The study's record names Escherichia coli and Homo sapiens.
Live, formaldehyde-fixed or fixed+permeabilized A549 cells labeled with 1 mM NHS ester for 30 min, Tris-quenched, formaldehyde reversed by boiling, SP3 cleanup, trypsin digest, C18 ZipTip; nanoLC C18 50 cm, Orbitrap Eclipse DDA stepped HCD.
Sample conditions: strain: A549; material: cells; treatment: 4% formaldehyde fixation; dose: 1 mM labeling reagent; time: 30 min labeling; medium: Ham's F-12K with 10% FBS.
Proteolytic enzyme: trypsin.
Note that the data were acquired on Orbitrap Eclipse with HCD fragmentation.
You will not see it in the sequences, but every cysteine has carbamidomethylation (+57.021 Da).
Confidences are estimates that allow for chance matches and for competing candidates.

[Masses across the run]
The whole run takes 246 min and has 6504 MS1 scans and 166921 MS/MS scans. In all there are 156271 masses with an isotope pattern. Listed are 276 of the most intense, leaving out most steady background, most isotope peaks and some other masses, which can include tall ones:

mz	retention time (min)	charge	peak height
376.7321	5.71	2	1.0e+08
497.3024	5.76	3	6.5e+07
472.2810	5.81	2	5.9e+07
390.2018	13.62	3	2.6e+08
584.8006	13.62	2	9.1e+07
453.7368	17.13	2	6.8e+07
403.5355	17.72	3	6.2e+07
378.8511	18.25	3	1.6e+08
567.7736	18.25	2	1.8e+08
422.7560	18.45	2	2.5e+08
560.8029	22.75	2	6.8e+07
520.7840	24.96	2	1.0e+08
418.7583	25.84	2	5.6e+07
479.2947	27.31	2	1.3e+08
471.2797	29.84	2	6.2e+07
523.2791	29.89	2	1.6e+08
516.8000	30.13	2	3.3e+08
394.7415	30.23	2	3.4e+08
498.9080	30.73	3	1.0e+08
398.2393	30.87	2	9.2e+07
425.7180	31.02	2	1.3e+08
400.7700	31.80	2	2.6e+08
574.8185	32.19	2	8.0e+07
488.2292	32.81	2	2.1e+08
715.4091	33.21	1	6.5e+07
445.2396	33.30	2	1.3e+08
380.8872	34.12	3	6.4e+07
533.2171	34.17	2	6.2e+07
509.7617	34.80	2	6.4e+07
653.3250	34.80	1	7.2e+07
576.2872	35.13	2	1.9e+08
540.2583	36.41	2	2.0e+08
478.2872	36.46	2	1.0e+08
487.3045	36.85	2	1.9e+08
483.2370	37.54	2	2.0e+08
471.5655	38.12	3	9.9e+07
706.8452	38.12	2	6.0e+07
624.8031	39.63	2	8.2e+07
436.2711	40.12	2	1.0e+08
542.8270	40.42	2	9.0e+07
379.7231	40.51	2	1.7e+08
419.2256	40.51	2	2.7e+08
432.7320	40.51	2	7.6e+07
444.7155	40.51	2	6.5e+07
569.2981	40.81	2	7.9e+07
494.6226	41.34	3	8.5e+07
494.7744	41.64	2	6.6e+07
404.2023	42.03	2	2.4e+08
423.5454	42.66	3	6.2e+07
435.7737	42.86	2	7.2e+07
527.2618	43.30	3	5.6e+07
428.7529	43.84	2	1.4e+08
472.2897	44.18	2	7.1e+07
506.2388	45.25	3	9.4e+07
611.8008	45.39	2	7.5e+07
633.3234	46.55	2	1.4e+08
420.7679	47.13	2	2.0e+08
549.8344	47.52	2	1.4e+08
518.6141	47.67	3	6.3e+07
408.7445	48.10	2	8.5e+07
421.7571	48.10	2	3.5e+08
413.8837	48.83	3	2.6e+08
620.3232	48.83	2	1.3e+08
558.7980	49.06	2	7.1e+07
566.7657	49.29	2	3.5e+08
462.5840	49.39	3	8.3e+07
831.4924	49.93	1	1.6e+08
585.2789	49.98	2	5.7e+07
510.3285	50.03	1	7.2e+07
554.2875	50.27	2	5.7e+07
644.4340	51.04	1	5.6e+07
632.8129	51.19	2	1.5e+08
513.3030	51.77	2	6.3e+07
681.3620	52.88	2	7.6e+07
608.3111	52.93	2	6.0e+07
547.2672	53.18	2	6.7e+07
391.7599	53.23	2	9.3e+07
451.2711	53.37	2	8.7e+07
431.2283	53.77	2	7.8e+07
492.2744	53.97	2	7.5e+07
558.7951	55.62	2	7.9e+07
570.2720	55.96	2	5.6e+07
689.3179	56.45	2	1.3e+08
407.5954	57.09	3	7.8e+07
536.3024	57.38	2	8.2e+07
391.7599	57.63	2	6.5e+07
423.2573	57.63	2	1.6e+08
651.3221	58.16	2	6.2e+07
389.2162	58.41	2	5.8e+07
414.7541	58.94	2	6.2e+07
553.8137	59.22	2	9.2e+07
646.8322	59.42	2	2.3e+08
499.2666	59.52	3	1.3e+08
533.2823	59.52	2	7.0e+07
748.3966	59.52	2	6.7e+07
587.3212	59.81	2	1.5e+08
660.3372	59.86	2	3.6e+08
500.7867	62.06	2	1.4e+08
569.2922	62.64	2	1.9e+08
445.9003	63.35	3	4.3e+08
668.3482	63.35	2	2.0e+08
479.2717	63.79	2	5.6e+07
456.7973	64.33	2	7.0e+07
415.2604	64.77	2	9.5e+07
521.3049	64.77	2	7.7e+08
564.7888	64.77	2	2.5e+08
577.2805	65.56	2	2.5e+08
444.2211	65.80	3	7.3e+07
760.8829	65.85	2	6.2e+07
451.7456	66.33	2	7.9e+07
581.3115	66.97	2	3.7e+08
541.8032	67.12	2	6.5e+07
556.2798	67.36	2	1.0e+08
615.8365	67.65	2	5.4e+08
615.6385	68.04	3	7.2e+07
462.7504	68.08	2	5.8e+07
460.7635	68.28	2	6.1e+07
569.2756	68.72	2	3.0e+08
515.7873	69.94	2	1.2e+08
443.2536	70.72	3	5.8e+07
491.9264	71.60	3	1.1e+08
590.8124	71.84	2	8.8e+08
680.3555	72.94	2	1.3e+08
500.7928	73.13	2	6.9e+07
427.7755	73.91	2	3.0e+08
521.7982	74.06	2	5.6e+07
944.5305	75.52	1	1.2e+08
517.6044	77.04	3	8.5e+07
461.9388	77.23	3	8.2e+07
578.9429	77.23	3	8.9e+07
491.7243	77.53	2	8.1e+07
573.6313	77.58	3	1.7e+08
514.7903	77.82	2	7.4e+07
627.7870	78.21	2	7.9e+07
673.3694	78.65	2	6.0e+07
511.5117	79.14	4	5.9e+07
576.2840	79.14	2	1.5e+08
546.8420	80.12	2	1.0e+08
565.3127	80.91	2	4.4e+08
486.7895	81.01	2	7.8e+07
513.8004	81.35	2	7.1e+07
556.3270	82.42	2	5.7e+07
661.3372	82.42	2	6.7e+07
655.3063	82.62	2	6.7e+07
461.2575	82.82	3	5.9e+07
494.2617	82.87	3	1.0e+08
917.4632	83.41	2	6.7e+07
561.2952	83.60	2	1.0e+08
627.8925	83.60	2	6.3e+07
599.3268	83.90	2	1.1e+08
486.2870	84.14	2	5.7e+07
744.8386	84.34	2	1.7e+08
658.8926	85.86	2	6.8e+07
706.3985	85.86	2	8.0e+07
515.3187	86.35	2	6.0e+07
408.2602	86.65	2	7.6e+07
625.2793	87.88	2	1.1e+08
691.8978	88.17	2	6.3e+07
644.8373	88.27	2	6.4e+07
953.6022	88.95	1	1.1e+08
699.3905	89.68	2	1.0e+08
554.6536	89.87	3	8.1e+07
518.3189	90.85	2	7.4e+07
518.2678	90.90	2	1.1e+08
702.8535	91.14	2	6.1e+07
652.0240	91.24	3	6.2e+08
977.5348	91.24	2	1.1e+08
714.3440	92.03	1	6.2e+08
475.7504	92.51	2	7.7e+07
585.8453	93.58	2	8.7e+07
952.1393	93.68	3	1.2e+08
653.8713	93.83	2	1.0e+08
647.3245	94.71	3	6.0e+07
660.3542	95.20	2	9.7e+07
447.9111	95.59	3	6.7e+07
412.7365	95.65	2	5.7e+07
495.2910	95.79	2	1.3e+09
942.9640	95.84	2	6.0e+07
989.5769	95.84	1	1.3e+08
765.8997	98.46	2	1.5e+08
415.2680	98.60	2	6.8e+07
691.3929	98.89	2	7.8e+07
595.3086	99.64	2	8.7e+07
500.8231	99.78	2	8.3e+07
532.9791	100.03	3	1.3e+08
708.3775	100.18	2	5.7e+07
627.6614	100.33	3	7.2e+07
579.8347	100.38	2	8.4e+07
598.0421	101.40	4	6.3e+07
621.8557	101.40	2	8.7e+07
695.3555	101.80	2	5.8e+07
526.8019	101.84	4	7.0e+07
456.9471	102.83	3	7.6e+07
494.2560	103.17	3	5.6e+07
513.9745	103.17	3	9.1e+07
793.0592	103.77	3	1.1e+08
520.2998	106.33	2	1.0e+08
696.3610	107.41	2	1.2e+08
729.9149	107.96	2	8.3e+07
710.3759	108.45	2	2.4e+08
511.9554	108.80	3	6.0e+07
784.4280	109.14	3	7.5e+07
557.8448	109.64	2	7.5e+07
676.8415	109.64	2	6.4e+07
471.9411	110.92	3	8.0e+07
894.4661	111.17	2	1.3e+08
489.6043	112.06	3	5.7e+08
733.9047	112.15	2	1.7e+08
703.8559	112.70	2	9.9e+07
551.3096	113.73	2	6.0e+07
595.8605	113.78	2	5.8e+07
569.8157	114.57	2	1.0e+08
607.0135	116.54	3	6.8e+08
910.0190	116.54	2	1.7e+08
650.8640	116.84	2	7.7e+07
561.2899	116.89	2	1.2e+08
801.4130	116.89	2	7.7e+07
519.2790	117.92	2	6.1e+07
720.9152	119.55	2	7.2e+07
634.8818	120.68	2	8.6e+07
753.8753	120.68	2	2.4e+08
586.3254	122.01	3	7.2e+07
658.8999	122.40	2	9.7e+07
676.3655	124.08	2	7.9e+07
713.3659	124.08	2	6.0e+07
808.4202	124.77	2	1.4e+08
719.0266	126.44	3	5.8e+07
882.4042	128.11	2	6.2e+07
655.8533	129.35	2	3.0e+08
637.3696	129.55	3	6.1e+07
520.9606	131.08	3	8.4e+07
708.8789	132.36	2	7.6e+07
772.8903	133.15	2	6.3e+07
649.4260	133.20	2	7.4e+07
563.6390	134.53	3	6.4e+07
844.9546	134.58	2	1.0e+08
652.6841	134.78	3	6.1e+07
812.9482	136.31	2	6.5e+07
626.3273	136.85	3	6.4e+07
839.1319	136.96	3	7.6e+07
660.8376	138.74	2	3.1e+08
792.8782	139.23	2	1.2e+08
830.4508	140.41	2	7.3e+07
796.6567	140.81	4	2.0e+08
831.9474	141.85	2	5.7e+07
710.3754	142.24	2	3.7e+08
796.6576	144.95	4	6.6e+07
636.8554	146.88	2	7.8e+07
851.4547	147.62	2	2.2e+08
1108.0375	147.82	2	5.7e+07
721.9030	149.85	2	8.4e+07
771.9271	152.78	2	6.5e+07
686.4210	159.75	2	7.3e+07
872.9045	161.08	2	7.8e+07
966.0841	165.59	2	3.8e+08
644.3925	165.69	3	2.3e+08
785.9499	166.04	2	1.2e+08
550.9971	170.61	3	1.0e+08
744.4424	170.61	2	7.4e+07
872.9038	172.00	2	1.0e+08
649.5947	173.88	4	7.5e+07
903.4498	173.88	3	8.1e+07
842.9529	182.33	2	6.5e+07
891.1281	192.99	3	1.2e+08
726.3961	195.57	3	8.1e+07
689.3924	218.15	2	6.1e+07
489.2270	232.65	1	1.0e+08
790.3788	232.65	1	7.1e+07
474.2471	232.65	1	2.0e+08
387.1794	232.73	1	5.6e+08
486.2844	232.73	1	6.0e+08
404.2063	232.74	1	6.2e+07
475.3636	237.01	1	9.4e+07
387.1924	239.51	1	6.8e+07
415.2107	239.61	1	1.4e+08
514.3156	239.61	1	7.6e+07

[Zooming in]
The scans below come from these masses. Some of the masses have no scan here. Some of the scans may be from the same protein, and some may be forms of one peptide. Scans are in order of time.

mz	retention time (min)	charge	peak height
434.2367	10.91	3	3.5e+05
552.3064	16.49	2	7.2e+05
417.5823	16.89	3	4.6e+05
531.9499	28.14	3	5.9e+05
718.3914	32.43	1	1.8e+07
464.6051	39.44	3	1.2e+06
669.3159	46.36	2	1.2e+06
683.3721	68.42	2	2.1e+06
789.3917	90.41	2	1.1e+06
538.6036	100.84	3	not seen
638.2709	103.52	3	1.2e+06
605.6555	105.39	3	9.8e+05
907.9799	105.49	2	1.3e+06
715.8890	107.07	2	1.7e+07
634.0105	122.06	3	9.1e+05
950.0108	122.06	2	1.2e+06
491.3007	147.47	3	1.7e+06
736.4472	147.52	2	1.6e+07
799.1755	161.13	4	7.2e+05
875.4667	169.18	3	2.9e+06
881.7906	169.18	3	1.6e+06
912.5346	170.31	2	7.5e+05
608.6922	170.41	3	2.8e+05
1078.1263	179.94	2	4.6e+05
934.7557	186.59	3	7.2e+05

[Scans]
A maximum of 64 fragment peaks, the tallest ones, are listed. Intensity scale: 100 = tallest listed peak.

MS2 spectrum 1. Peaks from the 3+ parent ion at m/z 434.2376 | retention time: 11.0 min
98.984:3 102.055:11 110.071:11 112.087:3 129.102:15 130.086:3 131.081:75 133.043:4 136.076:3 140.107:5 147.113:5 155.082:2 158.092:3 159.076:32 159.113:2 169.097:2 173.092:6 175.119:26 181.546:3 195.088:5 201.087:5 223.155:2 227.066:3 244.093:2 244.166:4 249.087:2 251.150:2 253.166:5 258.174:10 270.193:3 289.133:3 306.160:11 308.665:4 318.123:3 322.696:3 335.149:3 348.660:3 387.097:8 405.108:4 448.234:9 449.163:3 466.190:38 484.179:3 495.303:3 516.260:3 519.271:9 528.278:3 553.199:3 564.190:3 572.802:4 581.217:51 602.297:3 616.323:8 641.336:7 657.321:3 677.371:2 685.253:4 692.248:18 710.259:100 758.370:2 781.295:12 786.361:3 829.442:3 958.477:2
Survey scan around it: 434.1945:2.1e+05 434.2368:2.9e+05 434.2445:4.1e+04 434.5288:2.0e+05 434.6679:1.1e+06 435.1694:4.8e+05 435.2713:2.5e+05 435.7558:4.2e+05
Matched peaks: [(175.119, "y1 +R"), (258.174, "y4 2+ +IAR"), (322.696, "y5 2+ +E"), (572.802, "y9 2+"), (528.278, "b4"), (657.321, "b5 +E"), (786.361, "b6 +E"), (158.092, "y1-NH3"), (758.370, "a6"), (102.055, "Imm-E"), (112.087, "Imm-R-NH3")]
Sequences that fit:
1) REELEEIARR | 90%
From: Voltage-gated potassium channel regulatory subunit KCNF1 (KCNF1, Q9H3M0)
Likely co-fragmented peptide: GHSSDSNPAICR, 3+, precursor 434.19. Ions: b2 195.088, y2 335.149, y3 448.234, b5 484.179, y4 519.271, y5 616.323, b7 685.253

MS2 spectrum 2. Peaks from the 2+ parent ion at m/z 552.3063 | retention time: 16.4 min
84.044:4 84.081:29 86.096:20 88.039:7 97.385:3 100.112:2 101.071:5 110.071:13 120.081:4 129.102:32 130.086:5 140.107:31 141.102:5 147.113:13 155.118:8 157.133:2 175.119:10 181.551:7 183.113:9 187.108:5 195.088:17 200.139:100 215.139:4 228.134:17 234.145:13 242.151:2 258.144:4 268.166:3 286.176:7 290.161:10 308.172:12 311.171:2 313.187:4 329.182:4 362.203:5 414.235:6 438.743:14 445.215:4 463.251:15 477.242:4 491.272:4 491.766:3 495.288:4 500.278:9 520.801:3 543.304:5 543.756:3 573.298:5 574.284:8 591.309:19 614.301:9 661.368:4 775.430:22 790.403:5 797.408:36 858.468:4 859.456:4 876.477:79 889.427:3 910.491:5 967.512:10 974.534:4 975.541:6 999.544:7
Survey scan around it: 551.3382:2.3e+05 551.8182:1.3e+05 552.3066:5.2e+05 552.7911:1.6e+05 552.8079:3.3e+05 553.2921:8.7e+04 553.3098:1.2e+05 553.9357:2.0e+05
Matched peaks: [(147.113, "y1 +K"), (234.145, "y2 +S"), (362.203, "y3 +Q"), (463.251, "y4 +T"), (591.309, "y5 +Q"), (775.430, "y6 +K[Propionyl]"), (876.477, "y7 +T"), (438.743, "y7 2+"), (495.288, "y8 2+ +I"), (228.134, "b2 +NI"), (329.182, "b3 +T"), (129.102, "y1-H2O"), (130.086, "y1-NH3"), (573.298, "y5-H2O"), (574.284, "y5-NH3"), (858.468, "y7-H2O"), (859.456, "y7-NH3"), (311.171, "b3-H2O"), (200.139, "a2"), (543.304, "parent-H2O 2+"), (215.139, "internal IT"), (268.166, "internal TK[Propionyl]-H2O"), (286.176, "internal TK[Propionyl]"), (313.187, "internal K[Propionyl]Q"), (414.235, "internal TK[Propionyl]Q"), (84.044, "Imm-Q-NH3"), (84.081, "Imm-K-NH3"), (86.096, "Imm-L/I"), (101.071, "Imm-Q")]
Sequences that fit:
1) NITK[Propionyl]QTQSK | 90%
From: Insulin-like growth factor 2 mRNA-binding protein 1 (IGF2BP1, Q9NZI8) (or a close relative)

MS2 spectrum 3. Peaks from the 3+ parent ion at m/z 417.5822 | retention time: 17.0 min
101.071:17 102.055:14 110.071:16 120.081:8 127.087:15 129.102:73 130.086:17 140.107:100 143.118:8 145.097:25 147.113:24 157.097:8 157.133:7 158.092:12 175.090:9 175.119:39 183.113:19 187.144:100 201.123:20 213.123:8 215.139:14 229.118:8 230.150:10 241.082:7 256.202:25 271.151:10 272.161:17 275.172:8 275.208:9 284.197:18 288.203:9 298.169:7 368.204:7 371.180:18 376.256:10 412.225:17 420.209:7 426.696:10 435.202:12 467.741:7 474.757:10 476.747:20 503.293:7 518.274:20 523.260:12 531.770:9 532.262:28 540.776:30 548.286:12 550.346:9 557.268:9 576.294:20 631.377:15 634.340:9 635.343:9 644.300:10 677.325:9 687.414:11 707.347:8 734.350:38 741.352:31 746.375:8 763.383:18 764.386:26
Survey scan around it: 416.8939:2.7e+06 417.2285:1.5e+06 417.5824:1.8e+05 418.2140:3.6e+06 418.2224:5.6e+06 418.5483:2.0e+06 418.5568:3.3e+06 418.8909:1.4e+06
Matched peaks: [(175.119, "y1 +R"), (503.293, "y4 +QLS"), (687.414, "y5 +K[Propionyl]"), (158.092, "y1-NH3"), (101.071, "Imm-Q"), (110.071, "Imm-H")]
Sequences that fit:
1) KGQHIK[Propionyl]QLSR | 40%
2) other | 60%
From: Insulin-like growth factor 2 mRNA-binding protein 1 (IGF2BP1, Q9NZI8), if the peptide is right

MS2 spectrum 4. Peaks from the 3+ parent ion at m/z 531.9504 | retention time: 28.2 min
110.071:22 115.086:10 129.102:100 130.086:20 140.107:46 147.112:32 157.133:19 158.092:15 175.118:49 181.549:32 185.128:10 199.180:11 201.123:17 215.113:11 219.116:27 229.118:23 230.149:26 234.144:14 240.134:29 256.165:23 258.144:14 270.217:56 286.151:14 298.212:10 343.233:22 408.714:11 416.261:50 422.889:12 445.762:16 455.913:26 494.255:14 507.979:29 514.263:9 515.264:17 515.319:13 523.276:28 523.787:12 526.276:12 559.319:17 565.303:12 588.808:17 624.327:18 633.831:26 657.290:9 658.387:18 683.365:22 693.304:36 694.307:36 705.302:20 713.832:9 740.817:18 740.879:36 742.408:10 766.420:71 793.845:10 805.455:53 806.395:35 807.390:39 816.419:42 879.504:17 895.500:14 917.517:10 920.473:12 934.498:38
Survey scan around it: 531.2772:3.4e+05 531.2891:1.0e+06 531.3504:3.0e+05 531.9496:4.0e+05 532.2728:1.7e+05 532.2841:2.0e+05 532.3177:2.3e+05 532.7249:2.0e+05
Matched peaks: [(147.112, "y1 +K"), (565.303, "y10 2+"), (633.831, "y11 2+ +H"), (422.889, "y11 3+"), (683.365, "y12 2+ +V"), (455.913, "y12 3+"), (740.879, "y13 2+ +D"), (494.255, "y13 3+"), (229.118, "b2 +ID"), (588.808, "b10 2+"), (624.327, "b11 2+ +A"), (129.102, "y1-H2O"), (130.086, "y1-NH3"), (258.144, "y2-H2O"), (201.123, "a2"), (526.276, "parent-NH3 3+"), (110.071, "Imm-H")]
Sequences that fit:
1) IDVHRK[Propionyl]ENAGAAEK | 75%
2) other | 25%
From: Insulin-like growth factor 2 mRNA-binding protein 1 (IGF2BP1, Q9NZI8) (or a close relative), if the peptide is right

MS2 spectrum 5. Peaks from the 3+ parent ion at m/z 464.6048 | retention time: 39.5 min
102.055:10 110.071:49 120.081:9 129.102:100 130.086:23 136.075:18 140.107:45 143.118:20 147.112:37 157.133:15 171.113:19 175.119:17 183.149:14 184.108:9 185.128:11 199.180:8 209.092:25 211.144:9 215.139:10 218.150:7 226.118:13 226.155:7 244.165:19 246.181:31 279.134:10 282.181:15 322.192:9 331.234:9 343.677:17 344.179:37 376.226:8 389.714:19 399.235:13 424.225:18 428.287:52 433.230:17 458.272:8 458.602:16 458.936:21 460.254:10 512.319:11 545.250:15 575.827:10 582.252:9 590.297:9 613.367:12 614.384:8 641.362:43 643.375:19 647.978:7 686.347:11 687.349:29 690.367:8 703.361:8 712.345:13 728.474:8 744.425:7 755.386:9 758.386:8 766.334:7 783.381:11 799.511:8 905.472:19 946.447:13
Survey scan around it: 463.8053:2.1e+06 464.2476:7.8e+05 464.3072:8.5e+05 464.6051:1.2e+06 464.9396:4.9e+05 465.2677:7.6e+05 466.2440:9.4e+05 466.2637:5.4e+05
Matched peaks: [(147.112, "y1 +K"), (331.234, "y2 +K[Propionyl]"), (428.287, "y3 +P"), (614.384, "y5 +SV"), (376.226, "y6 2+ +H"), (399.235, "b3 +RLE"), (512.319, "b4 +I"), (641.362, "b5 +E"), (389.714, "b6 2+ +H"), (433.230, "b7 2+ +S"), (129.102, "y1-H2O"), (130.086, "y1-NH3"), (424.225, "b7-H2O 2+"), (613.367, "a5"), (458.602, "parent-H2O 3+"), (102.055, "Imm-E"), (110.071, "Imm-H"), (458.936, "parent-H2O 3+ isotope")]
Sequences that fit:
1) RLEIEHSVPK[Propionyl]K | 90%
From: Insulin-like growth factor 2 mRNA-binding protein 1 (IGF2BP1, Q9NZI8)

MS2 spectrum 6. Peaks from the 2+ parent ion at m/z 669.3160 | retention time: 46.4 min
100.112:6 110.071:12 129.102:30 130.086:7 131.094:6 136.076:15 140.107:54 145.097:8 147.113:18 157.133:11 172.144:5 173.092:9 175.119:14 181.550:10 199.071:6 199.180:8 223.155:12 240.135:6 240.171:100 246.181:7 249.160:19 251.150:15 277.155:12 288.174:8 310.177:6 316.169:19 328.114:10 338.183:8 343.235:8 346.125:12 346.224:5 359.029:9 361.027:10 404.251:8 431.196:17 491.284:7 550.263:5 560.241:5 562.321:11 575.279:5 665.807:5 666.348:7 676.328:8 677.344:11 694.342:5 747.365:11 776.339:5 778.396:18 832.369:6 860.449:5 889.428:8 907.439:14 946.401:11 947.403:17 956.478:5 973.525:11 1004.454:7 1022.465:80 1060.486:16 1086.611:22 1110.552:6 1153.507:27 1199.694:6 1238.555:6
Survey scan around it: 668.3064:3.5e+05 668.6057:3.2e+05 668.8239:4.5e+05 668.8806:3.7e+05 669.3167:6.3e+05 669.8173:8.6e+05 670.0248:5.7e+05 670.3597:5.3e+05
Matched peaks: [(147.113, "y1 +K"), (246.181, "y2 +V"), (404.251, "y4 +SA"), (491.284, "y5 +S"), (562.321, "y6 +A"), (677.344, "y7 +D"), (778.396, "y8 +T"), (907.439, "y9 +E"), (1022.465, "y10 +D"), (1153.507, "y11 +M"), (316.169, "b2 +K[Propionyl]M"), (431.196, "b3 +D"), (560.241, "b4 +E"), (129.102, "y1-H2O"), (130.086, "y1-NH3"), (889.428, "y9-H2O"), (1004.454, "y10-H2O"), (157.133, "a1"), (288.174, "a2"), (328.114, "internal DET-H2O"), (346.125, "internal DET")]
Sequences that fit:
1) K[Propionyl]MDETDASSAVK | 90%
From: TAR DNA-binding protein 43 (TARDBP, Q13148)

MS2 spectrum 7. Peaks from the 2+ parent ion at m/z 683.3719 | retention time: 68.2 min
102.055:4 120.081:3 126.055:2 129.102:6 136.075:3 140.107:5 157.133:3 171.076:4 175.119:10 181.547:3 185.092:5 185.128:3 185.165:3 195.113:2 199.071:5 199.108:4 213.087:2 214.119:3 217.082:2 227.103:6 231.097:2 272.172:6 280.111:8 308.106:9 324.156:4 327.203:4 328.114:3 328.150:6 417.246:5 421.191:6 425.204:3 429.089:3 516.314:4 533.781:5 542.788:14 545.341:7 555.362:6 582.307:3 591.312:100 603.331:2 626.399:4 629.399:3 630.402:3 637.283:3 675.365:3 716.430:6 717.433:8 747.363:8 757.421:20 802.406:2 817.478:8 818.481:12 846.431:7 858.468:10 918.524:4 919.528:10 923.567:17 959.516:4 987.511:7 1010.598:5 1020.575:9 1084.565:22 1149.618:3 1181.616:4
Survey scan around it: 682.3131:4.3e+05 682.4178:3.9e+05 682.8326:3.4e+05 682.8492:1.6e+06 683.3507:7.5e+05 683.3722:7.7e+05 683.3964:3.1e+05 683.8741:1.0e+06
Matched peaks: [(175.119, "y1 +R"), (545.341, "y4 +SK[Propionyl]V"), (757.421, "y6 +PD"), (858.468, "y7 +T"), (987.511, "y8 +E"), (1084.565, "y9 +P"), (542.788, "y9 2+"), (1181.616, "y10 +P"), (591.312, "y10 2+"), (185.128, "b2 +IA"), (533.781, "y9-H2O 2+"), (582.307, "y10-H2O 2+"), (157.133, "a2"), (185.092, "internal PD-CO"), (195.113, "internal PP"), (199.108, "internal TP"), (213.087, "internal PD"), (227.103, "internal PE"), (231.097, "internal ET"), (324.156, "internal PPE"), (328.150, "internal PET"), (425.204, "internal PPET"), (637.283, "internal PPETPD"), (102.055, "Imm-E")]
Sequences that fit:
1) IAPPETPDSK[Propionyl]VR | 90%
From: Insulin-like growth factor 2 mRNA-binding protein 1 (IGF2BP1, Q9NZI8)

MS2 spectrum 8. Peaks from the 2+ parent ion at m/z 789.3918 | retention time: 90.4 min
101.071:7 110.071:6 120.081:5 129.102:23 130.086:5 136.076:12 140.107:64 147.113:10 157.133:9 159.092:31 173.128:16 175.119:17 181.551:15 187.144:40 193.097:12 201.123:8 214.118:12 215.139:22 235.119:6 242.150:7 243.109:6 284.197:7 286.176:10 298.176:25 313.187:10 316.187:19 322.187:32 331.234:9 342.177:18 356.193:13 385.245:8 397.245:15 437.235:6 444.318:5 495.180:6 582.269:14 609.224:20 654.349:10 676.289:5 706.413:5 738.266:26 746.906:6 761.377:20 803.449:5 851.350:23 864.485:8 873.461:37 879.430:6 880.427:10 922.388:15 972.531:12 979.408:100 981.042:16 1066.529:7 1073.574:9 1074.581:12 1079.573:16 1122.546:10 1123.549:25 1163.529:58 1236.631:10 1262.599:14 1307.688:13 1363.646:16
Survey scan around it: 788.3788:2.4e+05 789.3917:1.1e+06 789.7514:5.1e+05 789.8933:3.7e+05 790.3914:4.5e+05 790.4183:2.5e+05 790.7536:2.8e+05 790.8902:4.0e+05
Matched peaks: [(175.119, "y1 +R"), (495.180, "y3 +CC"), (609.224, "y4 +N"), (738.266, "y5 +E"), (851.350, "y6 +I"), (922.388, "y7 +A"), (979.408, "y8 +G"), (1163.529, "y9 +K[Propionyl]"), (582.269, "y9 2+"), (1262.599, "y10 +V"), (1363.646, "y11 +T"), (215.139, "b2 +TI"), (316.187, "b3 +T"), (298.176, "b3-H2O"), (397.245, "b4-H2O"), (187.144, "a2"), (173.128, "internal TV-CO"), (201.123, "internal TV"), (242.150, "internal K[Propionyl]G"), (284.197, "internal VK[Propionyl]"), (313.187, "internal K[Propionyl]GA"), (385.245, "internal TVK[Propionyl]")]
Sequences that fit:
1) TITVK[Propionyl]GAIENCCR | 90%
From: Insulin-like growth factor 2 mRNA-binding protein 1 (IGF2BP1, Q9NZI8)

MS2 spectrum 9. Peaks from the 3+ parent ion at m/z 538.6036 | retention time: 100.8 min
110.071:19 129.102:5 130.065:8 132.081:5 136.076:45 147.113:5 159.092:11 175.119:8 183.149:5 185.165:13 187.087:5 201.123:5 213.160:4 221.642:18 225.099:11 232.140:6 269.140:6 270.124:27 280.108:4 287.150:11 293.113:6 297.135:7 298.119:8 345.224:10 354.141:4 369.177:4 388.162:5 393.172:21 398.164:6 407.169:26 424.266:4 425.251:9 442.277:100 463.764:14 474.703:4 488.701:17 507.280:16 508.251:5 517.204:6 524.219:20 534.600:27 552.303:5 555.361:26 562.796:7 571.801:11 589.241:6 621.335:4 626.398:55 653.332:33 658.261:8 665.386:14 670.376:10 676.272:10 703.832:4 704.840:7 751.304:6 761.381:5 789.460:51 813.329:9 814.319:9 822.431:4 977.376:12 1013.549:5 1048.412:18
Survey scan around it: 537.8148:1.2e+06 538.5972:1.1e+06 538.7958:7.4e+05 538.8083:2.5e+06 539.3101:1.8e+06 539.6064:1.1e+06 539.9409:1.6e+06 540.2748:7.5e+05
Matched peaks: none made
Sequences that fit: no confident match

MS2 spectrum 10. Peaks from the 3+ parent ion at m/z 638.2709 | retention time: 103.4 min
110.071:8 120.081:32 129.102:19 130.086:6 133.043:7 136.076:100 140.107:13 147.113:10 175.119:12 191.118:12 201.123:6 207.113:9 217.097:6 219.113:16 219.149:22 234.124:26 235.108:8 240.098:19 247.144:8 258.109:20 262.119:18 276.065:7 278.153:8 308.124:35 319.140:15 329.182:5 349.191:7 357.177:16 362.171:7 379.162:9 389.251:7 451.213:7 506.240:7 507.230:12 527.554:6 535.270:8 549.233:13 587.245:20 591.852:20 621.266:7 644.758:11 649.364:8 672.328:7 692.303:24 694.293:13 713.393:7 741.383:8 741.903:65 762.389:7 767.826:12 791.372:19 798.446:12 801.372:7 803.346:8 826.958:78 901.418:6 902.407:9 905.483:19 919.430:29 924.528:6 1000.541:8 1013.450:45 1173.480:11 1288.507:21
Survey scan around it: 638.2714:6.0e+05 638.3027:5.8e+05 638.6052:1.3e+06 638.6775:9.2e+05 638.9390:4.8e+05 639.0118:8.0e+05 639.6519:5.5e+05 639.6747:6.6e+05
Matched peaks: [(147.113, "y1 +K"), (278.153, "y2 +M"), (349.191, "y3 +A"), (535.270, "y4 +W"), (672.328, "y5 +H"), (801.372, "y6 +E"), (1013.450, "y8 +PD"), (507.230, "y8 2+"), (1173.480, "y9 +C"), (587.245, "y9 2+"), (1288.507, "y10 +D"), (644.758, "y10 2+"), (694.293, "y11 2+ +V"), (767.826, "y12 2+ +F"), (803.346, "y13 2+ +A"), (308.124, "b3 +SGY"), (379.162, "b4 +A"), (129.102, "y1-H2O"), (130.086, "y1-NH3"), (362.171, "internal FVD"), (110.071, "Imm-H"), (120.081, "Imm-F"), (133.043, "Imm-C(cam)"), (136.076, "Imm-Y")]
Sequences that fit:
1) SGYAFVDCPDEHWAMK | 99%
From: Insulin-like growth factor 2 mRNA-binding protein 1 (IGF2BP1, Q9NZI8)

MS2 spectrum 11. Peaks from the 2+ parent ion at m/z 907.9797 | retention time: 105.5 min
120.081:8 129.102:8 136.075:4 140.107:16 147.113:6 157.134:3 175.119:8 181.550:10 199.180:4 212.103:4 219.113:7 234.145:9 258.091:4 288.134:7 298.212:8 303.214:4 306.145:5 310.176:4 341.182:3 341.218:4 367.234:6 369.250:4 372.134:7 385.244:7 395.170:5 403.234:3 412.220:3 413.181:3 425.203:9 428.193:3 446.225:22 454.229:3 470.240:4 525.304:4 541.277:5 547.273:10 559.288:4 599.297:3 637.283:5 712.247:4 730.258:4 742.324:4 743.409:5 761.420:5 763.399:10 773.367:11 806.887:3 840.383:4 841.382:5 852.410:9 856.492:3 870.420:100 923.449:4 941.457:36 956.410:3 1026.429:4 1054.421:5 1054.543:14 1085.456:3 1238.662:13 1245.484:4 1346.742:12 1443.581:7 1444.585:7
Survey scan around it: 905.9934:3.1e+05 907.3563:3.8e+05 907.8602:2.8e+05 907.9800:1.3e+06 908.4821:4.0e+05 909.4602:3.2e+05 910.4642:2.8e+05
Matched peaks: [(147.113, "y1 +K"), (234.145, "y2 +S"), (446.225, "y4 +PD"), (547.273, "y5 +T"), (773.367, "y7 +PE"), (870.420, "y8 +P"), (941.457, "y9 +A"), (1054.543, "y10 +I"), (1238.662, "y11 +K[Propionyl]"), (219.113, "b2 +FA"), (306.145, "b3 +S"), (761.420, "b7"), (129.102, "y1-H2O"), (852.410, "y8-H2O"), (923.449, "y9-H2O"), (288.134, "b3-H2O"), (559.288, "b6-H2O"), (743.409, "b7-H2O"), (856.492, "b8-H2O"), (298.212, "internal IK[Propionyl]"), (367.234, "internal SIK[Propionyl]-H2O"), (369.250, "internal K[Propionyl]IA"), (385.244, "internal SIK[Propionyl]"), (425.203, "internal PPET"), (637.283, "internal PPETPD"), (120.081, "Imm-F")]
Sequences that fit:
1) FASASIK[Propionyl]IAPPETPDSK | 90%
From: Insulin-like growth factor 2 mRNA-binding protein 1 (IGF2BP1, Q9NZI8)

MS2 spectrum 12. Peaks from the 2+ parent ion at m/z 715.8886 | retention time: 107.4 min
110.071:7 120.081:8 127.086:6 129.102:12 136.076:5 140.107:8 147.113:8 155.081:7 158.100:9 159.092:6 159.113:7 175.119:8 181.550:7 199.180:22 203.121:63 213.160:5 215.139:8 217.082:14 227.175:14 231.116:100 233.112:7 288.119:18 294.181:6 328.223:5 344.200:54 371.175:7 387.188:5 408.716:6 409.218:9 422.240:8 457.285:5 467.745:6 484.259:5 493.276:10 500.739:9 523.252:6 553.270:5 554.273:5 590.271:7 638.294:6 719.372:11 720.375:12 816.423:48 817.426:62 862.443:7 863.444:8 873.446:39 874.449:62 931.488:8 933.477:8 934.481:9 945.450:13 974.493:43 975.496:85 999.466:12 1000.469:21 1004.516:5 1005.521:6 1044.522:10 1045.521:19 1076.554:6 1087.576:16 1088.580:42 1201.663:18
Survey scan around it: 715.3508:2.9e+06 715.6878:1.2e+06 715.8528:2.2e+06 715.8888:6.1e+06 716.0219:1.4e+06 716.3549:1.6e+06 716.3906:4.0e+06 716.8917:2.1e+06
Matched peaks: [(147.113, "y1 +K"), (294.181, "y2 +F"), (422.240, "y3 +Q"), (493.276, "y4 +A"), (719.372, "y6 +PE"), (816.423, "y7 +P"), (408.716, "y7 2+"), (873.446, "y8 +G"), (974.493, "y9 +T"), (1087.576, "y10 +I"), (231.116, "b2 +MV"), (344.200, "b3 +I"), (457.285, "b4 +I"), (129.102, "y1-H2O"), (203.121, "a2"), (328.223, "internal IIT"), (523.252, "internal PPEAQ"), (120.081, "Imm-F")]
Sequences that fit:
1) MVIITGPPEAQFK | 99%
From: Insulin-like growth factor 2 mRNA-binding protein 1 (IGF2BP1, Q9NZI8) (or a close relative)

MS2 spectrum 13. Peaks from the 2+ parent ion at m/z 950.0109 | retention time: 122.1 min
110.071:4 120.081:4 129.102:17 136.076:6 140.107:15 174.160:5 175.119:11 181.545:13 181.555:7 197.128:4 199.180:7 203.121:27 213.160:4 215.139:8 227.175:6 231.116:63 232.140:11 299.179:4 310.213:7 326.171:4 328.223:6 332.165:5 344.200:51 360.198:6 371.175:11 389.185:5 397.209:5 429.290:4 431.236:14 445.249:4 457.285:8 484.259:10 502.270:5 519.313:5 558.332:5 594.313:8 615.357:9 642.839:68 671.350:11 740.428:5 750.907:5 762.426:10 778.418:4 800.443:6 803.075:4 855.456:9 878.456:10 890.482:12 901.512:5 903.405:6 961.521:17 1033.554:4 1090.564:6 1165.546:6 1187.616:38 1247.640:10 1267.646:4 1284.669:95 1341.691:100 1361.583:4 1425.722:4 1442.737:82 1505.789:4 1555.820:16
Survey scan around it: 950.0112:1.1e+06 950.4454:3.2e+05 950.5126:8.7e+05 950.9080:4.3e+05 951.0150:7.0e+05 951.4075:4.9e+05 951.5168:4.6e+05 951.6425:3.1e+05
Against scan 12, the neutral mass is about 468.24 Da heavier. The peaks in common include scan 12's b2, b3 and b4. Moved by the same mass, divided by the ion's charge: scan 12's y2 to 762.426 (y6 here), y3 to 890.482 (y7 here), y4 to 961.521 (y8 here), y6 to 1187.616 (y10 here), y7 2+ to 642.839 (y11 2+ here).
Matched peaks: [(175.119, "y1 +R"), (232.140, "y2 +G"), (360.198, "y3 +Q"), (431.236, "y4 +A"), (762.426, "y6 +FK[Propionyl]"), (890.482, "y7 +Q"), (961.521, "y8 +A"), (1090.564, "y9 +E"), (1187.616, "y10 +P"), (594.313, "y10 2+"), (642.839, "y11 2+ +P"), (1341.691, "y12 +G"), (671.350, "y12 2+"), (1442.737, "y13 +T"), (1555.820, "y14 +I"), (778.418, "y14 2+"), (231.116, "b2 +MV"), (344.200, "b3 +I"), (457.285, "b4 +I"), (558.332, "b5 +T"), (615.357, "b6 +G"), (1284.669, "b12"), (1425.722, "y13-NH3"), (1267.646, "b12-NH3"), (203.121, "a2"), (429.290, "a4"), (197.128, "internal IT-H2O"), (199.180, "internal II-CO"), (213.160, "internal VI"), (215.139, "internal IT"), (227.175, "internal II"), (310.213, "internal IIT-H2O"), (328.223, "internal IIT"), (120.081, "Imm-F")]
Sequences that fit:
1) MVIITGPPEAQFK[Propionyl]AQGR | 90%
From: Insulin-like growth factor 2 mRNA-binding protein 1 (IGF2BP1, Q9NZI8) (or a close relative)

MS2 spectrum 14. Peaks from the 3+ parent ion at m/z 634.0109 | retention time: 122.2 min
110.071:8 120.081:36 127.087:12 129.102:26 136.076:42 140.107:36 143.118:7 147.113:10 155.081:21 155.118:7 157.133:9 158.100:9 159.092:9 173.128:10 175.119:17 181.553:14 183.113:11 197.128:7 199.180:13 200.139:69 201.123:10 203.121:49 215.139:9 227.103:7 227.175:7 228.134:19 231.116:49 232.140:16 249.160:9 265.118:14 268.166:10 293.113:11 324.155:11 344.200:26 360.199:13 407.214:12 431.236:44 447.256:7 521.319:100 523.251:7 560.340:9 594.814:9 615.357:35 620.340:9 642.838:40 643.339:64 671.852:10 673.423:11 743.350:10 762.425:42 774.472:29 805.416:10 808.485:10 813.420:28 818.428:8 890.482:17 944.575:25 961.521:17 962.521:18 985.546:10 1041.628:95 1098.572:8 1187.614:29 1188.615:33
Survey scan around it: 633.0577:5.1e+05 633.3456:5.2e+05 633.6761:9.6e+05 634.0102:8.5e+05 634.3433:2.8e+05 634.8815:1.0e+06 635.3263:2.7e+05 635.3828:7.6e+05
Matched peaks: [(175.119, "y1 +R"), (232.140, "y2 +G"), (360.199, "y3 +Q"), (431.236, "y4 +A"), (762.425, "y6 +FK[Propionyl]"), (890.482, "y7 +Q"), (961.521, "y8 +A"), (1187.614, "y10 +PE"), (642.838, "y11 2+ +P"), (231.116, "b2 +MV"), (344.200, "b3 +I"), (615.357, "b6 +ITG"), (203.121, "a2"), (324.155, "internal PPE"), (523.251, "internal PPEAQ"), (120.081, "Imm-F"), (643.339, "y11 2+ isotope"), (962.521, "y8 isotope"), (1188.615, "y10 isotope")]
Sequences that fit:
1) MVIITGPPEAQFK[Propionyl]AQGR isolated at M+1 | 90%
From: Insulin-like growth factor 2 mRNA-binding protein 1 (IGF2BP1, Q9NZI8) (or a close relative)

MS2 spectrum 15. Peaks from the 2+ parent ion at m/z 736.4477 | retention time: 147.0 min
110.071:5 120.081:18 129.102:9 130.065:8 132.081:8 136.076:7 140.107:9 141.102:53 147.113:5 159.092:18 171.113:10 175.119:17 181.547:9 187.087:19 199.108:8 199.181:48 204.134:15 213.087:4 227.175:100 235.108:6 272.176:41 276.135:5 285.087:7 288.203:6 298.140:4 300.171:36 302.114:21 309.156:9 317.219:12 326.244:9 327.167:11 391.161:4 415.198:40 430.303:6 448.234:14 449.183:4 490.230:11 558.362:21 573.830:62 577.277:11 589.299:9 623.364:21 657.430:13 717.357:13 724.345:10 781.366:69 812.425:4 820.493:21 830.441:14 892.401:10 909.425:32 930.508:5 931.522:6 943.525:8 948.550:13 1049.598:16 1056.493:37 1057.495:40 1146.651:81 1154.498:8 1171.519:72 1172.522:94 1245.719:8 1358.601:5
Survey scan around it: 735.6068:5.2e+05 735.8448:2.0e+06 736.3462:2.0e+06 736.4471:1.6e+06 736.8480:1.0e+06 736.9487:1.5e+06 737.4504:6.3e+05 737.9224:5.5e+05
Matched peaks: [(147.113, "y1 +K"), (204.134, "y2 +G"), (317.219, "y3 +I"), (430.303, "y4 +I"), (558.362, "y6 +GA"), (657.430, "y7 +V"), (820.493, "y8 +Y"), (948.550, "y9 +Q"), (1049.598, "y10 +T"), (1146.651, "y11 +P"), (573.830, "y11 2+"), (1245.719, "y12 +V"), (623.364, "y12 2+"), (227.175, "b2 +LL"), (326.244, "b3 +V"), (129.102, "y1-H2O"), (931.522, "y9-NH3"), (199.181, "a2"), (309.156, "internal PTQ-H2O"), (327.167, "internal PTQ"), (490.230, "internal PTQY"), (589.299, "internal PTQYV"), (136.076, "Imm-Y")]
Sequences that fit:
1) LLVPTQYVGAIIGK | 99%
From: Insulin-like growth factor 2 mRNA-binding protein 1 (IGF2BP1, Q9NZI8)
Likely co-fragmented peptide: LWDFQGFECIR, 2+, precursor 735.84. Ions: y1 175.119, y2 288.203, b2 300.171, b3 415.198, y3 448.234, y4 577.277, y5 724.345, y6 781.366, y7 909.425, y8 1056.493, y9 1171.519

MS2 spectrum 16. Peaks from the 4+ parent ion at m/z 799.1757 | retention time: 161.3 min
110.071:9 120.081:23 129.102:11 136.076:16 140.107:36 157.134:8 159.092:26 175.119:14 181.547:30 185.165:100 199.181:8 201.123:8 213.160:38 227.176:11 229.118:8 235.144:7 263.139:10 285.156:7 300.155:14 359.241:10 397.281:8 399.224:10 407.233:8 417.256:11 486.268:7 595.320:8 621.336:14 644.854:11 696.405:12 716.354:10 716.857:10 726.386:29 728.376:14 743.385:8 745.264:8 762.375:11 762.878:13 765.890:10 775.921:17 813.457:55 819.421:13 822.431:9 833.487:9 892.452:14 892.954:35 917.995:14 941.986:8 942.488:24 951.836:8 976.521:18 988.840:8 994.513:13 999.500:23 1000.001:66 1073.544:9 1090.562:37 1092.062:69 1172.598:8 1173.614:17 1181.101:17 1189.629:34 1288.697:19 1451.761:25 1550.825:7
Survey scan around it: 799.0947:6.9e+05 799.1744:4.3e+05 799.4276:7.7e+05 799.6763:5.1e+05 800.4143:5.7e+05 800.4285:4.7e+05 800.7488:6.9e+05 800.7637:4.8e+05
Matched peaks: [(175.119, "y1 +R"), (417.256, "y3 +NK"), (813.457, "y6 +PK[Propionyl]D"), (407.233, "y6 2+"), (976.521, "y7 +Y"), (1090.562, "y8 +N"), (1189.629, "y9 +V"), (595.320, "y9 2+"), (1288.697, "y10 +V"), (644.854, "y10 2+"), (1451.761, "y11 +Y"), (726.386, "y11 2+"), (1550.825, "y12 +V"), (775.921, "y12 2+"), (917.995, "y15 2+ +GNL"), (1181.101, "y20 2+"), (994.513, "y26 3+"), (213.160, "b2 +LV"), (399.224, "b4 +EG"), (833.487, "b8"), (765.890, "b15 2+"), (822.431, "b16 2+ +L"), (1073.544, "y8-NH3"), (1172.598, "y9-NH3"), (185.165, "a2"), (199.181, "internal IL-CO"), (201.123, "internal VE-CO"), (227.176, "internal IL"), (229.118, "internal VE"), (235.144, "internal VY-CO"), (263.139, "internal VY"), (285.156, "internal GNL"), (300.155, "internal K[Propionyl]D"), (110.071, "Imm-H"), (136.076, "Imm-Y"), (159.092, "Imm-W")]
Sequences that fit:
1) LVEGILHAPDAGWGNLVYVVNYPK[Propionyl]DNKR | 75%
2) LVEGILHAPDAGWGNLVYVVNYPKDNK[Propionyl]R | 10%
Same sequence; the site is what is uncertain.
From: TAR DNA-binding protein 43 (TARDBP, Q13148)

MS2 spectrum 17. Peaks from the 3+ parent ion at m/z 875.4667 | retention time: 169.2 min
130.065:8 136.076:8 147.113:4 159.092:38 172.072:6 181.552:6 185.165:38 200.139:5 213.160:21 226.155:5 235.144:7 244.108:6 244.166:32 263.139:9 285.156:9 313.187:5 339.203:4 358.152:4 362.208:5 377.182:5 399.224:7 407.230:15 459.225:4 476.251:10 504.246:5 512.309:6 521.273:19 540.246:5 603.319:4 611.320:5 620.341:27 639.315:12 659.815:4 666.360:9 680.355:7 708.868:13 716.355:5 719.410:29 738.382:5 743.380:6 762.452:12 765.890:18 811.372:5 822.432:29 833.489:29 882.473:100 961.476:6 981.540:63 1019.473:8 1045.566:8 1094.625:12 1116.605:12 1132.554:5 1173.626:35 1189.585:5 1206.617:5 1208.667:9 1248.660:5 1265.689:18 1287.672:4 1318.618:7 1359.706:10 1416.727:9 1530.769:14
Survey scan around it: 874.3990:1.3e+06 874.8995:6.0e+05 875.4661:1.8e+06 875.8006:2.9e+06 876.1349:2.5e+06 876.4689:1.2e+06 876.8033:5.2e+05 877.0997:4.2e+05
Matched peaks: [(147.113, "y1 +K"), (244.166, "y2 +P"), (407.230, "y3 +Y"), (521.273, "y4 +N"), (620.341, "y5 +V"), (719.410, "y6 +V"), (882.473, "y7 +Y"), (981.540, "y8 +V"), (1094.625, "y9 +L"), (1208.667, "y10 +N"), (1265.689, "y11 +G"), (1206.617, "y22 2+"), (213.160, "b2 +LV"), (399.224, "b4 +EG"), (512.309, "b5 +I"), (762.452, "b7 +LH"), (833.489, "b8 +A"), (1045.566, "b10 +PD"), (1116.605, "b11 +A"), (1173.626, "b12 +G"), (1359.706, "b13 +W"), (680.355, "b13 2+"), (1416.727, "b14 +G"), (708.868, "b14 2+"), (1530.769, "b15 +N"), (765.890, "b15 2+"), (822.432, "b16 2+ +L"), (226.155, "y2-H2O"), (504.246, "y4-NH3"), (603.319, "y5-NH3"), (1248.660, "y11-NH3"), (185.165, "a2"), (172.072, "internal GN"), (235.144, "internal VY-CO"), (244.108, "internal GW"), (263.139, "internal VY"), (285.156, "internal GNL"), (313.187, "internal VVN"), (358.152, "internal WGN"), (362.208, "internal VYV"), (377.182, "internal VNY"), (476.251, "internal YVVN"), (136.076, "Imm-Y"), (159.092, "Imm-W")]
Sequences that fit:
1) LVEGILHAPDAGWGNLVYVVNYPK | 99%
From: TAR DNA-binding protein 43 (TARDBP, Q13148)

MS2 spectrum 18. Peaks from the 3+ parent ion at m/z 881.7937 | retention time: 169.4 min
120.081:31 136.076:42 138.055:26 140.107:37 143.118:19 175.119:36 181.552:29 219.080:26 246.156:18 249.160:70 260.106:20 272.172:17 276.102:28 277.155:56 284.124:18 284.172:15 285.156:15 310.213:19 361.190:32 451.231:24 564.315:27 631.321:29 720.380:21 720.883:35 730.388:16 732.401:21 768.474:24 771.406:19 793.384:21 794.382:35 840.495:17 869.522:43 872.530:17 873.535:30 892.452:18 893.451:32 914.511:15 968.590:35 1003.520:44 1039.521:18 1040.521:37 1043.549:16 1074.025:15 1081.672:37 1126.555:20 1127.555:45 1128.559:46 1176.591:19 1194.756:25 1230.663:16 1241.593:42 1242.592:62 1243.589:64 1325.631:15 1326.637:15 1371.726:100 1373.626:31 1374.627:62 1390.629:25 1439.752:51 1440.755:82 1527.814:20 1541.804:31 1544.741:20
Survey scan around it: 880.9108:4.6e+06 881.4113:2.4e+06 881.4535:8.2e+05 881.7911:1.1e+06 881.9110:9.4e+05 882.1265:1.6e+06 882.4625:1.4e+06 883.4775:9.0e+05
Matched peaks: [(284.172, "y2 +HK"), (631.321, "y5 +FAE"), (730.388, "y6 +V"), (914.511, "y7 +K[Propionyl]"), (1043.549, "y8 +E"), (1439.752, "y12"), (720.380, "y12 2+"), (277.155, "b2 +LY"), (771.406, "b7-NH3"), (249.160, "a2"), (284.124, "internal PAD"), (285.156, "internal IGN"), (120.081, "Imm-F"), (136.076, "Imm-Y"), (720.883, "y12 2+ isotope"), (1440.755, "y12 isotope")]
Sequences that fit:
1) LYIGNLNESVTPADLEK[Propionyl]VFAEHK | 40%
2) other | 60%
From: Insulin-like growth factor 2 mRNA-binding protein 1 (IGF2BP1, Q9NZI8), if the peptide is right

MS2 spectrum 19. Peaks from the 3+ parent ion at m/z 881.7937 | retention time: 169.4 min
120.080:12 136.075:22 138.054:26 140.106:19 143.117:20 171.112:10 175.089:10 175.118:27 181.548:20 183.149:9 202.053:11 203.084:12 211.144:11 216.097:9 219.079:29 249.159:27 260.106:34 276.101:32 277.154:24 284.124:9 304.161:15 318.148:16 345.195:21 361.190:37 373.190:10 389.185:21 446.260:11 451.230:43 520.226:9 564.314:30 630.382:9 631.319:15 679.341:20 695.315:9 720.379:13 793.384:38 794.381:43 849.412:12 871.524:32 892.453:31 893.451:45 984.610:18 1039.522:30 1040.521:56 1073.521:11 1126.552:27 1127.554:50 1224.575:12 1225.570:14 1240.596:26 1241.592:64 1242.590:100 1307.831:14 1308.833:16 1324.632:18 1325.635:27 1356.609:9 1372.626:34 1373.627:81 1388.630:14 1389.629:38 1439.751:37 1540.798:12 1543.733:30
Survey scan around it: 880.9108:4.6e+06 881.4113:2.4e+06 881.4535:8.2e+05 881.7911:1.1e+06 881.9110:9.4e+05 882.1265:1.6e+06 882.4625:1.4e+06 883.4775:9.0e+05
Matched peaks: [(631.319, "y5"), (1439.751, "y12"), (720.379, "y12 2+"), (1540.798, "y13 +T"), (277.154, "b2 +LY"), (249.159, "a2"), (120.080, "Imm-F"), (136.075, "Imm-Y")]
Sequences that fit:
1) LYIGNLNESVTPADLEK[Propionyl]VFAEHK | 30%
2) LYIGNLNESVTPADLEKVFAEHK[Propionyl] | 5%
3) other | 65%
Same sequence; the site is what is uncertain.
From: Insulin-like growth factor 2 mRNA-binding protein 1 (IGF2BP1, Q9NZI8), if the peptide is right

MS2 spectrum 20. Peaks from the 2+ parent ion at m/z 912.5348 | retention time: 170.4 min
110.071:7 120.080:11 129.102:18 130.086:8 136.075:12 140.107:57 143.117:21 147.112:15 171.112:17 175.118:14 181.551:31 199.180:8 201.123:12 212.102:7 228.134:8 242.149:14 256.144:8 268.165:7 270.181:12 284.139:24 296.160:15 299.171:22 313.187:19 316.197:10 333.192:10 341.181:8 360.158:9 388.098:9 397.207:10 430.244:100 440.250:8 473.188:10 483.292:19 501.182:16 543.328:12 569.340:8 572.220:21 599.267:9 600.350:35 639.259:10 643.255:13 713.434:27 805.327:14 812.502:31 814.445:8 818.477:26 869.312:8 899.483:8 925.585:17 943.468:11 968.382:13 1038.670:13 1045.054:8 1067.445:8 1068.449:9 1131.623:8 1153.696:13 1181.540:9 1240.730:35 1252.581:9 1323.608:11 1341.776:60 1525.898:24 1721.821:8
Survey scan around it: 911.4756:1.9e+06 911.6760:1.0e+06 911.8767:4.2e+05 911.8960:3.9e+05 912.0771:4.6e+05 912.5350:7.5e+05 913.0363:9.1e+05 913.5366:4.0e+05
Matched peaks: [(147.112, "y1 +K"), (333.192, "y2 +W"), (430.244, "y3 +P"), (543.328, "y4 +L"), (600.350, "y5 +G"), (713.434, "y6 +L"), (812.502, "y7 +V"), (925.585, "y8 +I"), (1038.670, "y9 +L"), (1153.696, "y10 +D"), (1240.730, "y11 +S"), (1341.776, "y12 +T"), (1525.898, "y13 +K[Propionyl]"), (171.112, "b2 +AV"), (299.171, "b3 +Q"), (483.292, "b4 +K[Propionyl]"), (899.483, "b8"), (129.102, "y1-H2O"), (130.086, "y1-NH3"), (818.477, "y14-H2O 2+"), (143.117, "a2"), (228.134, "internal VQ"), (256.144, "internal PW-CO"), (268.165, "internal GLP"), (270.181, "internal VLG"), (284.139, "internal PW"), (313.187, "internal QK[Propionyl]")]
Sequences that fit:
1) AVQK[Propionyl]TSDLIVLGLPWK | 90%
From: TAR DNA-binding protein 43 (TARDBP, Q13148)

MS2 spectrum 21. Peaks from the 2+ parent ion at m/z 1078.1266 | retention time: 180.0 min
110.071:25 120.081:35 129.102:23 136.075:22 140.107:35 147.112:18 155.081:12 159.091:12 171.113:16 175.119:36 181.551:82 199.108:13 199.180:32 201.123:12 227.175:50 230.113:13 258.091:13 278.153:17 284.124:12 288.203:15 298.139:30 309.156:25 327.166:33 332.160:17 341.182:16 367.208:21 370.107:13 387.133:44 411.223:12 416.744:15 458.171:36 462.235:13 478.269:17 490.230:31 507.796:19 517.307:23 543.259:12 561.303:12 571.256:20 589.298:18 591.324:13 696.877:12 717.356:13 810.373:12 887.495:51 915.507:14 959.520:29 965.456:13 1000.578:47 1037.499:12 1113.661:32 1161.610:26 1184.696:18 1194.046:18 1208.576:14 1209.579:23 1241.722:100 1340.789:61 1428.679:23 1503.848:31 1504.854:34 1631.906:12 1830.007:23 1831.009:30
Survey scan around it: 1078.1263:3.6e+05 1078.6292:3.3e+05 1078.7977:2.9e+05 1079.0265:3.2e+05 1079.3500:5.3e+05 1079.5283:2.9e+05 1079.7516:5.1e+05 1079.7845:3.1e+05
Against scan 15, this peptide measures about 683.36 Da heavier. The peaks in common include scan 15's b2. Moved by the same mass: that scan's y2 to 887.495 (y8 here), y3 to 1000.578 (y9 here), y4 to 1113.661 (y10 here), y6 to 1241.722 (y12 here), y7 to 1340.789 (y13 here).
Matched peaks: [(175.119, "y1 +R"), (288.203, "y2 +I"), (517.307, "y5 +GAT"), (887.495, "y8 +GK[Propionyl]E"), (1000.578, "y9 +I"), (1113.661, "y10 +I"), (1184.696, "y11 +A"), (1241.722, "y12 +G"), (1340.789, "y13 +V"), (1503.848, "y14 +Y"), (1631.906, "y15 +Q"), (1830.007, "y17 +PT"), (915.507, "y17 2+"), (227.175, "b2 +LL"), (199.180, "a2"), (230.113, "internal GAT"), (309.156, "internal PTQ-H2O"), (327.166, "internal PTQ"), (490.230, "internal PTQY"), (589.298, "internal PTQYV"), (136.075, "Imm-Y"), (1504.854, "y14 isotope"), (1831.009, "y17 isotope")]
Sequences that fit:
1) LLVPTQYVGAIIGK[Propionyl]EGATIR | 85%
2) other | 15%
From: Insulin-like growth factor 2 mRNA-binding protein 1 (IGF2BP1, Q9NZI8)

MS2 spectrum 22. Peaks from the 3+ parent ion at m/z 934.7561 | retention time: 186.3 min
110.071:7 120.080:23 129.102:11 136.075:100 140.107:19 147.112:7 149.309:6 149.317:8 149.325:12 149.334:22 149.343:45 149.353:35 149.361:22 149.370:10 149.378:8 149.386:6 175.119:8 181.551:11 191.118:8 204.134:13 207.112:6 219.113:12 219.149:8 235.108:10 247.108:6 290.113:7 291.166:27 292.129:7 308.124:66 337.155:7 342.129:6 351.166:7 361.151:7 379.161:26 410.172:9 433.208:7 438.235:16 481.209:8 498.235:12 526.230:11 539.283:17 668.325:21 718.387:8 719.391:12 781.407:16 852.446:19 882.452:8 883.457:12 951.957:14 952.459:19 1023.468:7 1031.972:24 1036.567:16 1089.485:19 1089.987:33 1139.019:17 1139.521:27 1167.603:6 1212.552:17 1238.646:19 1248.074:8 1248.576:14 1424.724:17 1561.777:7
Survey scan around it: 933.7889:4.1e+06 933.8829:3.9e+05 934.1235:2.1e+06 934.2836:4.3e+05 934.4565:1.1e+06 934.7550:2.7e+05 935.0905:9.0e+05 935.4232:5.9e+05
Against scan 10, the neutral mass is about 889.46 Da heavier. Recurring here: scan 10's b3, b4 and y1. Moved by the same mass, divided by the ion's charge: that scan's y2 to 1167.603 (y10 here), y3 to 1238.646 (y11 here), y4 to 1424.724 (y12 here), y5 to 1561.777 (y13 here), y8 2+ to 951.957 (y16 2+ here).
Matched peaks: [(147.112, "y1 +K"), (204.134, "y2 +G"), (291.166, "y3 +S"), (438.235, "y4 +F"), (539.283, "y5 +T"), (668.325, "y6 +E"), (781.407, "y7 +I"), (852.446, "y8 +A"), (1036.567, "y9 +K[Propionyl]"), (1167.603, "y10 +M"), (1238.646, "y11 +A"), (1424.724, "y12 +W"), (1561.777, "y13 +H"), (951.957, "y16 2+ +PDE"), (1031.972, "y17 2+ +C"), (1089.485, "y18 2+ +D"), (1139.019, "y19 2+ +V"), (1212.552, "y20 2+ +F"), (1248.074, "y21 2+ +A"), (308.124, "b3 +SGY"), (379.161, "b4 +A"), (526.230, "b5 +F"), (129.102, "y1-H2O"), (290.113, "b3-H2O"), (361.151, "b4-H2O"), (351.166, "a4"), (498.235, "a5"), (191.118, "internal AF-CO"), (207.112, "internal YA-CO"), (219.113, "internal AF"), (235.108, "internal YA"), (292.129, "internal GYA"), (342.129, "internal PDE"), (433.208, "internal AFVD"), (110.071, "Imm-H"), (120.080, "Imm-F"), (136.075, "Imm-Y"), (952.459, "y16 2+ isotope"), (1089.987, "y18 2+ isotope"), (1139.521, "y19 2+ isotope"), (1248.576, "y21 2+ isotope")]
Sequences that fit:
1) SGYAFVDCPDEHWAMK[Propionyl]AIETFSGK | 90%
From: Insulin-like growth factor 2 mRNA-binding protein 1 (IGF2BP1, Q9NZI8)

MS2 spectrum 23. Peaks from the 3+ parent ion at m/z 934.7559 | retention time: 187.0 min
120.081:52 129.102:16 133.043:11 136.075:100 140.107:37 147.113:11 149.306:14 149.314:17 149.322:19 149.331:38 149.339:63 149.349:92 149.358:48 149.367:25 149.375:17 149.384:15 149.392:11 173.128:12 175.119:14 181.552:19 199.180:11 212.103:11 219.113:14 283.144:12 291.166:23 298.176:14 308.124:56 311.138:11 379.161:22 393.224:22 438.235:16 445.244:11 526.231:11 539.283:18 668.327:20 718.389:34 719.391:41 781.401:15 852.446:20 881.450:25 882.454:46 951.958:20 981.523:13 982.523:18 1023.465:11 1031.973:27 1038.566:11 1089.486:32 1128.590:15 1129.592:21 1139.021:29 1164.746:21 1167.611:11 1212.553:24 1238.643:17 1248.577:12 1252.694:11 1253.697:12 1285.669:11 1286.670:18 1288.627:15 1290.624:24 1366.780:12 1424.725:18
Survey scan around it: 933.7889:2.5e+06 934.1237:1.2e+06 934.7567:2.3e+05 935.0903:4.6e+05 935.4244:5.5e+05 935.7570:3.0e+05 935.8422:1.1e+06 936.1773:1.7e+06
Same precursor as scan 22. Shared peaks include that scan's y10, y11, y12, y16 2+, y17 2+, y18 2+, y19 2+ and y20 2+.
Matched peaks: [(147.113, "y1 +K"), (291.166, "y3 +SG"), (438.235, "y4 +F"), (539.283, "y5 +T"), (668.327, "y6 +E"), (852.446, "y8 +AI"), (1167.611, "y10 +MK[Propionyl]"), (1238.643, "y11 +A"), (1424.725, "y12 +W"), (951.958, "y16 2+"), (1031.973, "y17 2+ +C"), (1089.486, "y18 2+ +D"), (1139.021, "y19 2+ +V"), (1212.553, "y20 2+ +F"), (308.124, "b3 +SGY"), (379.161, "b4 +A"), (526.231, "b5 +F"), (129.102, "y1-H2O"), (1023.465, "y17-NH3 2+"), (120.081, "Imm-F"), (133.043, "Imm-C(cam)"), (136.075, "Imm-Y")]
Sequences that fit:
1) SGYAFVDCPDEHWAMK[Propionyl]AIETFSGK | 85%
2) other | 15%
From: Insulin-like growth factor 2 mRNA-binding protein 1 (IGF2BP1, Q9NZI8)

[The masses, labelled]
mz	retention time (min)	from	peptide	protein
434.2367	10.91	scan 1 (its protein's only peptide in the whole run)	REELEEIARR	KCNF1 (rests on one peptide)
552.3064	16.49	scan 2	NITK[Propionyl]QTQSK	IGF2BP1 (or a close relative)
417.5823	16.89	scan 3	KGQHIK[Propionyl]QLSR (only a guess)	IGF2BP1, if the peptide is right
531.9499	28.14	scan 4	IDVHRK[Propionyl]ENAGAAEK (uncertain)	IGF2BP1 (or a close relative), if the peptide is right
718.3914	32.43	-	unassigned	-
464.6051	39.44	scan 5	RLEIEHSVPK[Propionyl]K	IGF2BP1
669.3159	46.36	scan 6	K[Propionyl]MDETDASSAVK	TARDBP
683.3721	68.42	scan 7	IAPPETPDSK[Propionyl]VR	IGF2BP1
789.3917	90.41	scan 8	TITVK[Propionyl]GAIENCCR	IGF2BP1
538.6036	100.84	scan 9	unassigned	-
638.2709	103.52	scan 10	SGYAFVDCPDEHWAMK	IGF2BP1
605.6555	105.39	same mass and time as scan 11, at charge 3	FASASIK[Propionyl]IAPPETPDSK	IGF2BP1
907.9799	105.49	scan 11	FASASIK[Propionyl]IAPPETPDSK	IGF2BP1
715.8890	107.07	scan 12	MVIITGPPEAQFK	IGF2BP1 (or a close relative)
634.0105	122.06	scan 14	MVIITGPPEAQFK[Propionyl]AQGR isolated at M+1	IGF2BP1 (or a close relative)
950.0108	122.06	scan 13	MVIITGPPEAQFK[Propionyl]AQGR	IGF2BP1 (or a close relative)
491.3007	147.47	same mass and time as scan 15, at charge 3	LLVPTQYVGAIIGK	IGF2BP1
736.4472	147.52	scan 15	LLVPTQYVGAIIGK	IGF2BP1
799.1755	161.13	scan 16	LVEGILHAPDAGWGNLVYVVNYPK[Propionyl]DNKR (site uncertain)	TARDBP
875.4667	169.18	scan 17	LVEGILHAPDAGWGNLVYVVNYPK	TARDBP
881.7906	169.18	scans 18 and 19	LYIGNLNESVTPADLEK[Propionyl]VFAEHK (only a guess)	IGF2BP1, if the peptide is right
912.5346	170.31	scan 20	AVQK[Propionyl]TSDLIVLGLPWK	TARDBP
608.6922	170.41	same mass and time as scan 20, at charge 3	AVQK[Propionyl]TSDLIVLGLPWK	TARDBP
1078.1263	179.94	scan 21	LLVPTQYVGAIIGK[Propionyl]EGATIR	IGF2BP1
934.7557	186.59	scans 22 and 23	SGYAFVDCPDEHWAMK[Propionyl]AIETFSGK	IGF2BP1

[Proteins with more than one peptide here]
- Scans 2, 5, 7, 8, 10, 11, 12, 13, 14, 15, 21, 22 and 23: 11 peptides of Insulin-like growth factor 2 mRNA-binding protein 1 (IGF2BP1, Q9NZI8). These scans cover residues 37-60, 67-77, 200-228, 326-338 and 434-469 of its 577 residues. 3 of the peptides could also come from a close relative. Scans 3, 4, 18 and 19 may belong here too.
- Scans 6, 16, 17 and 20: 4 peptides of TAR DNA-binding protein 43 (TARDBP, Q13148). These scans cover residues 56-95 and 99-114 of its 414 residues.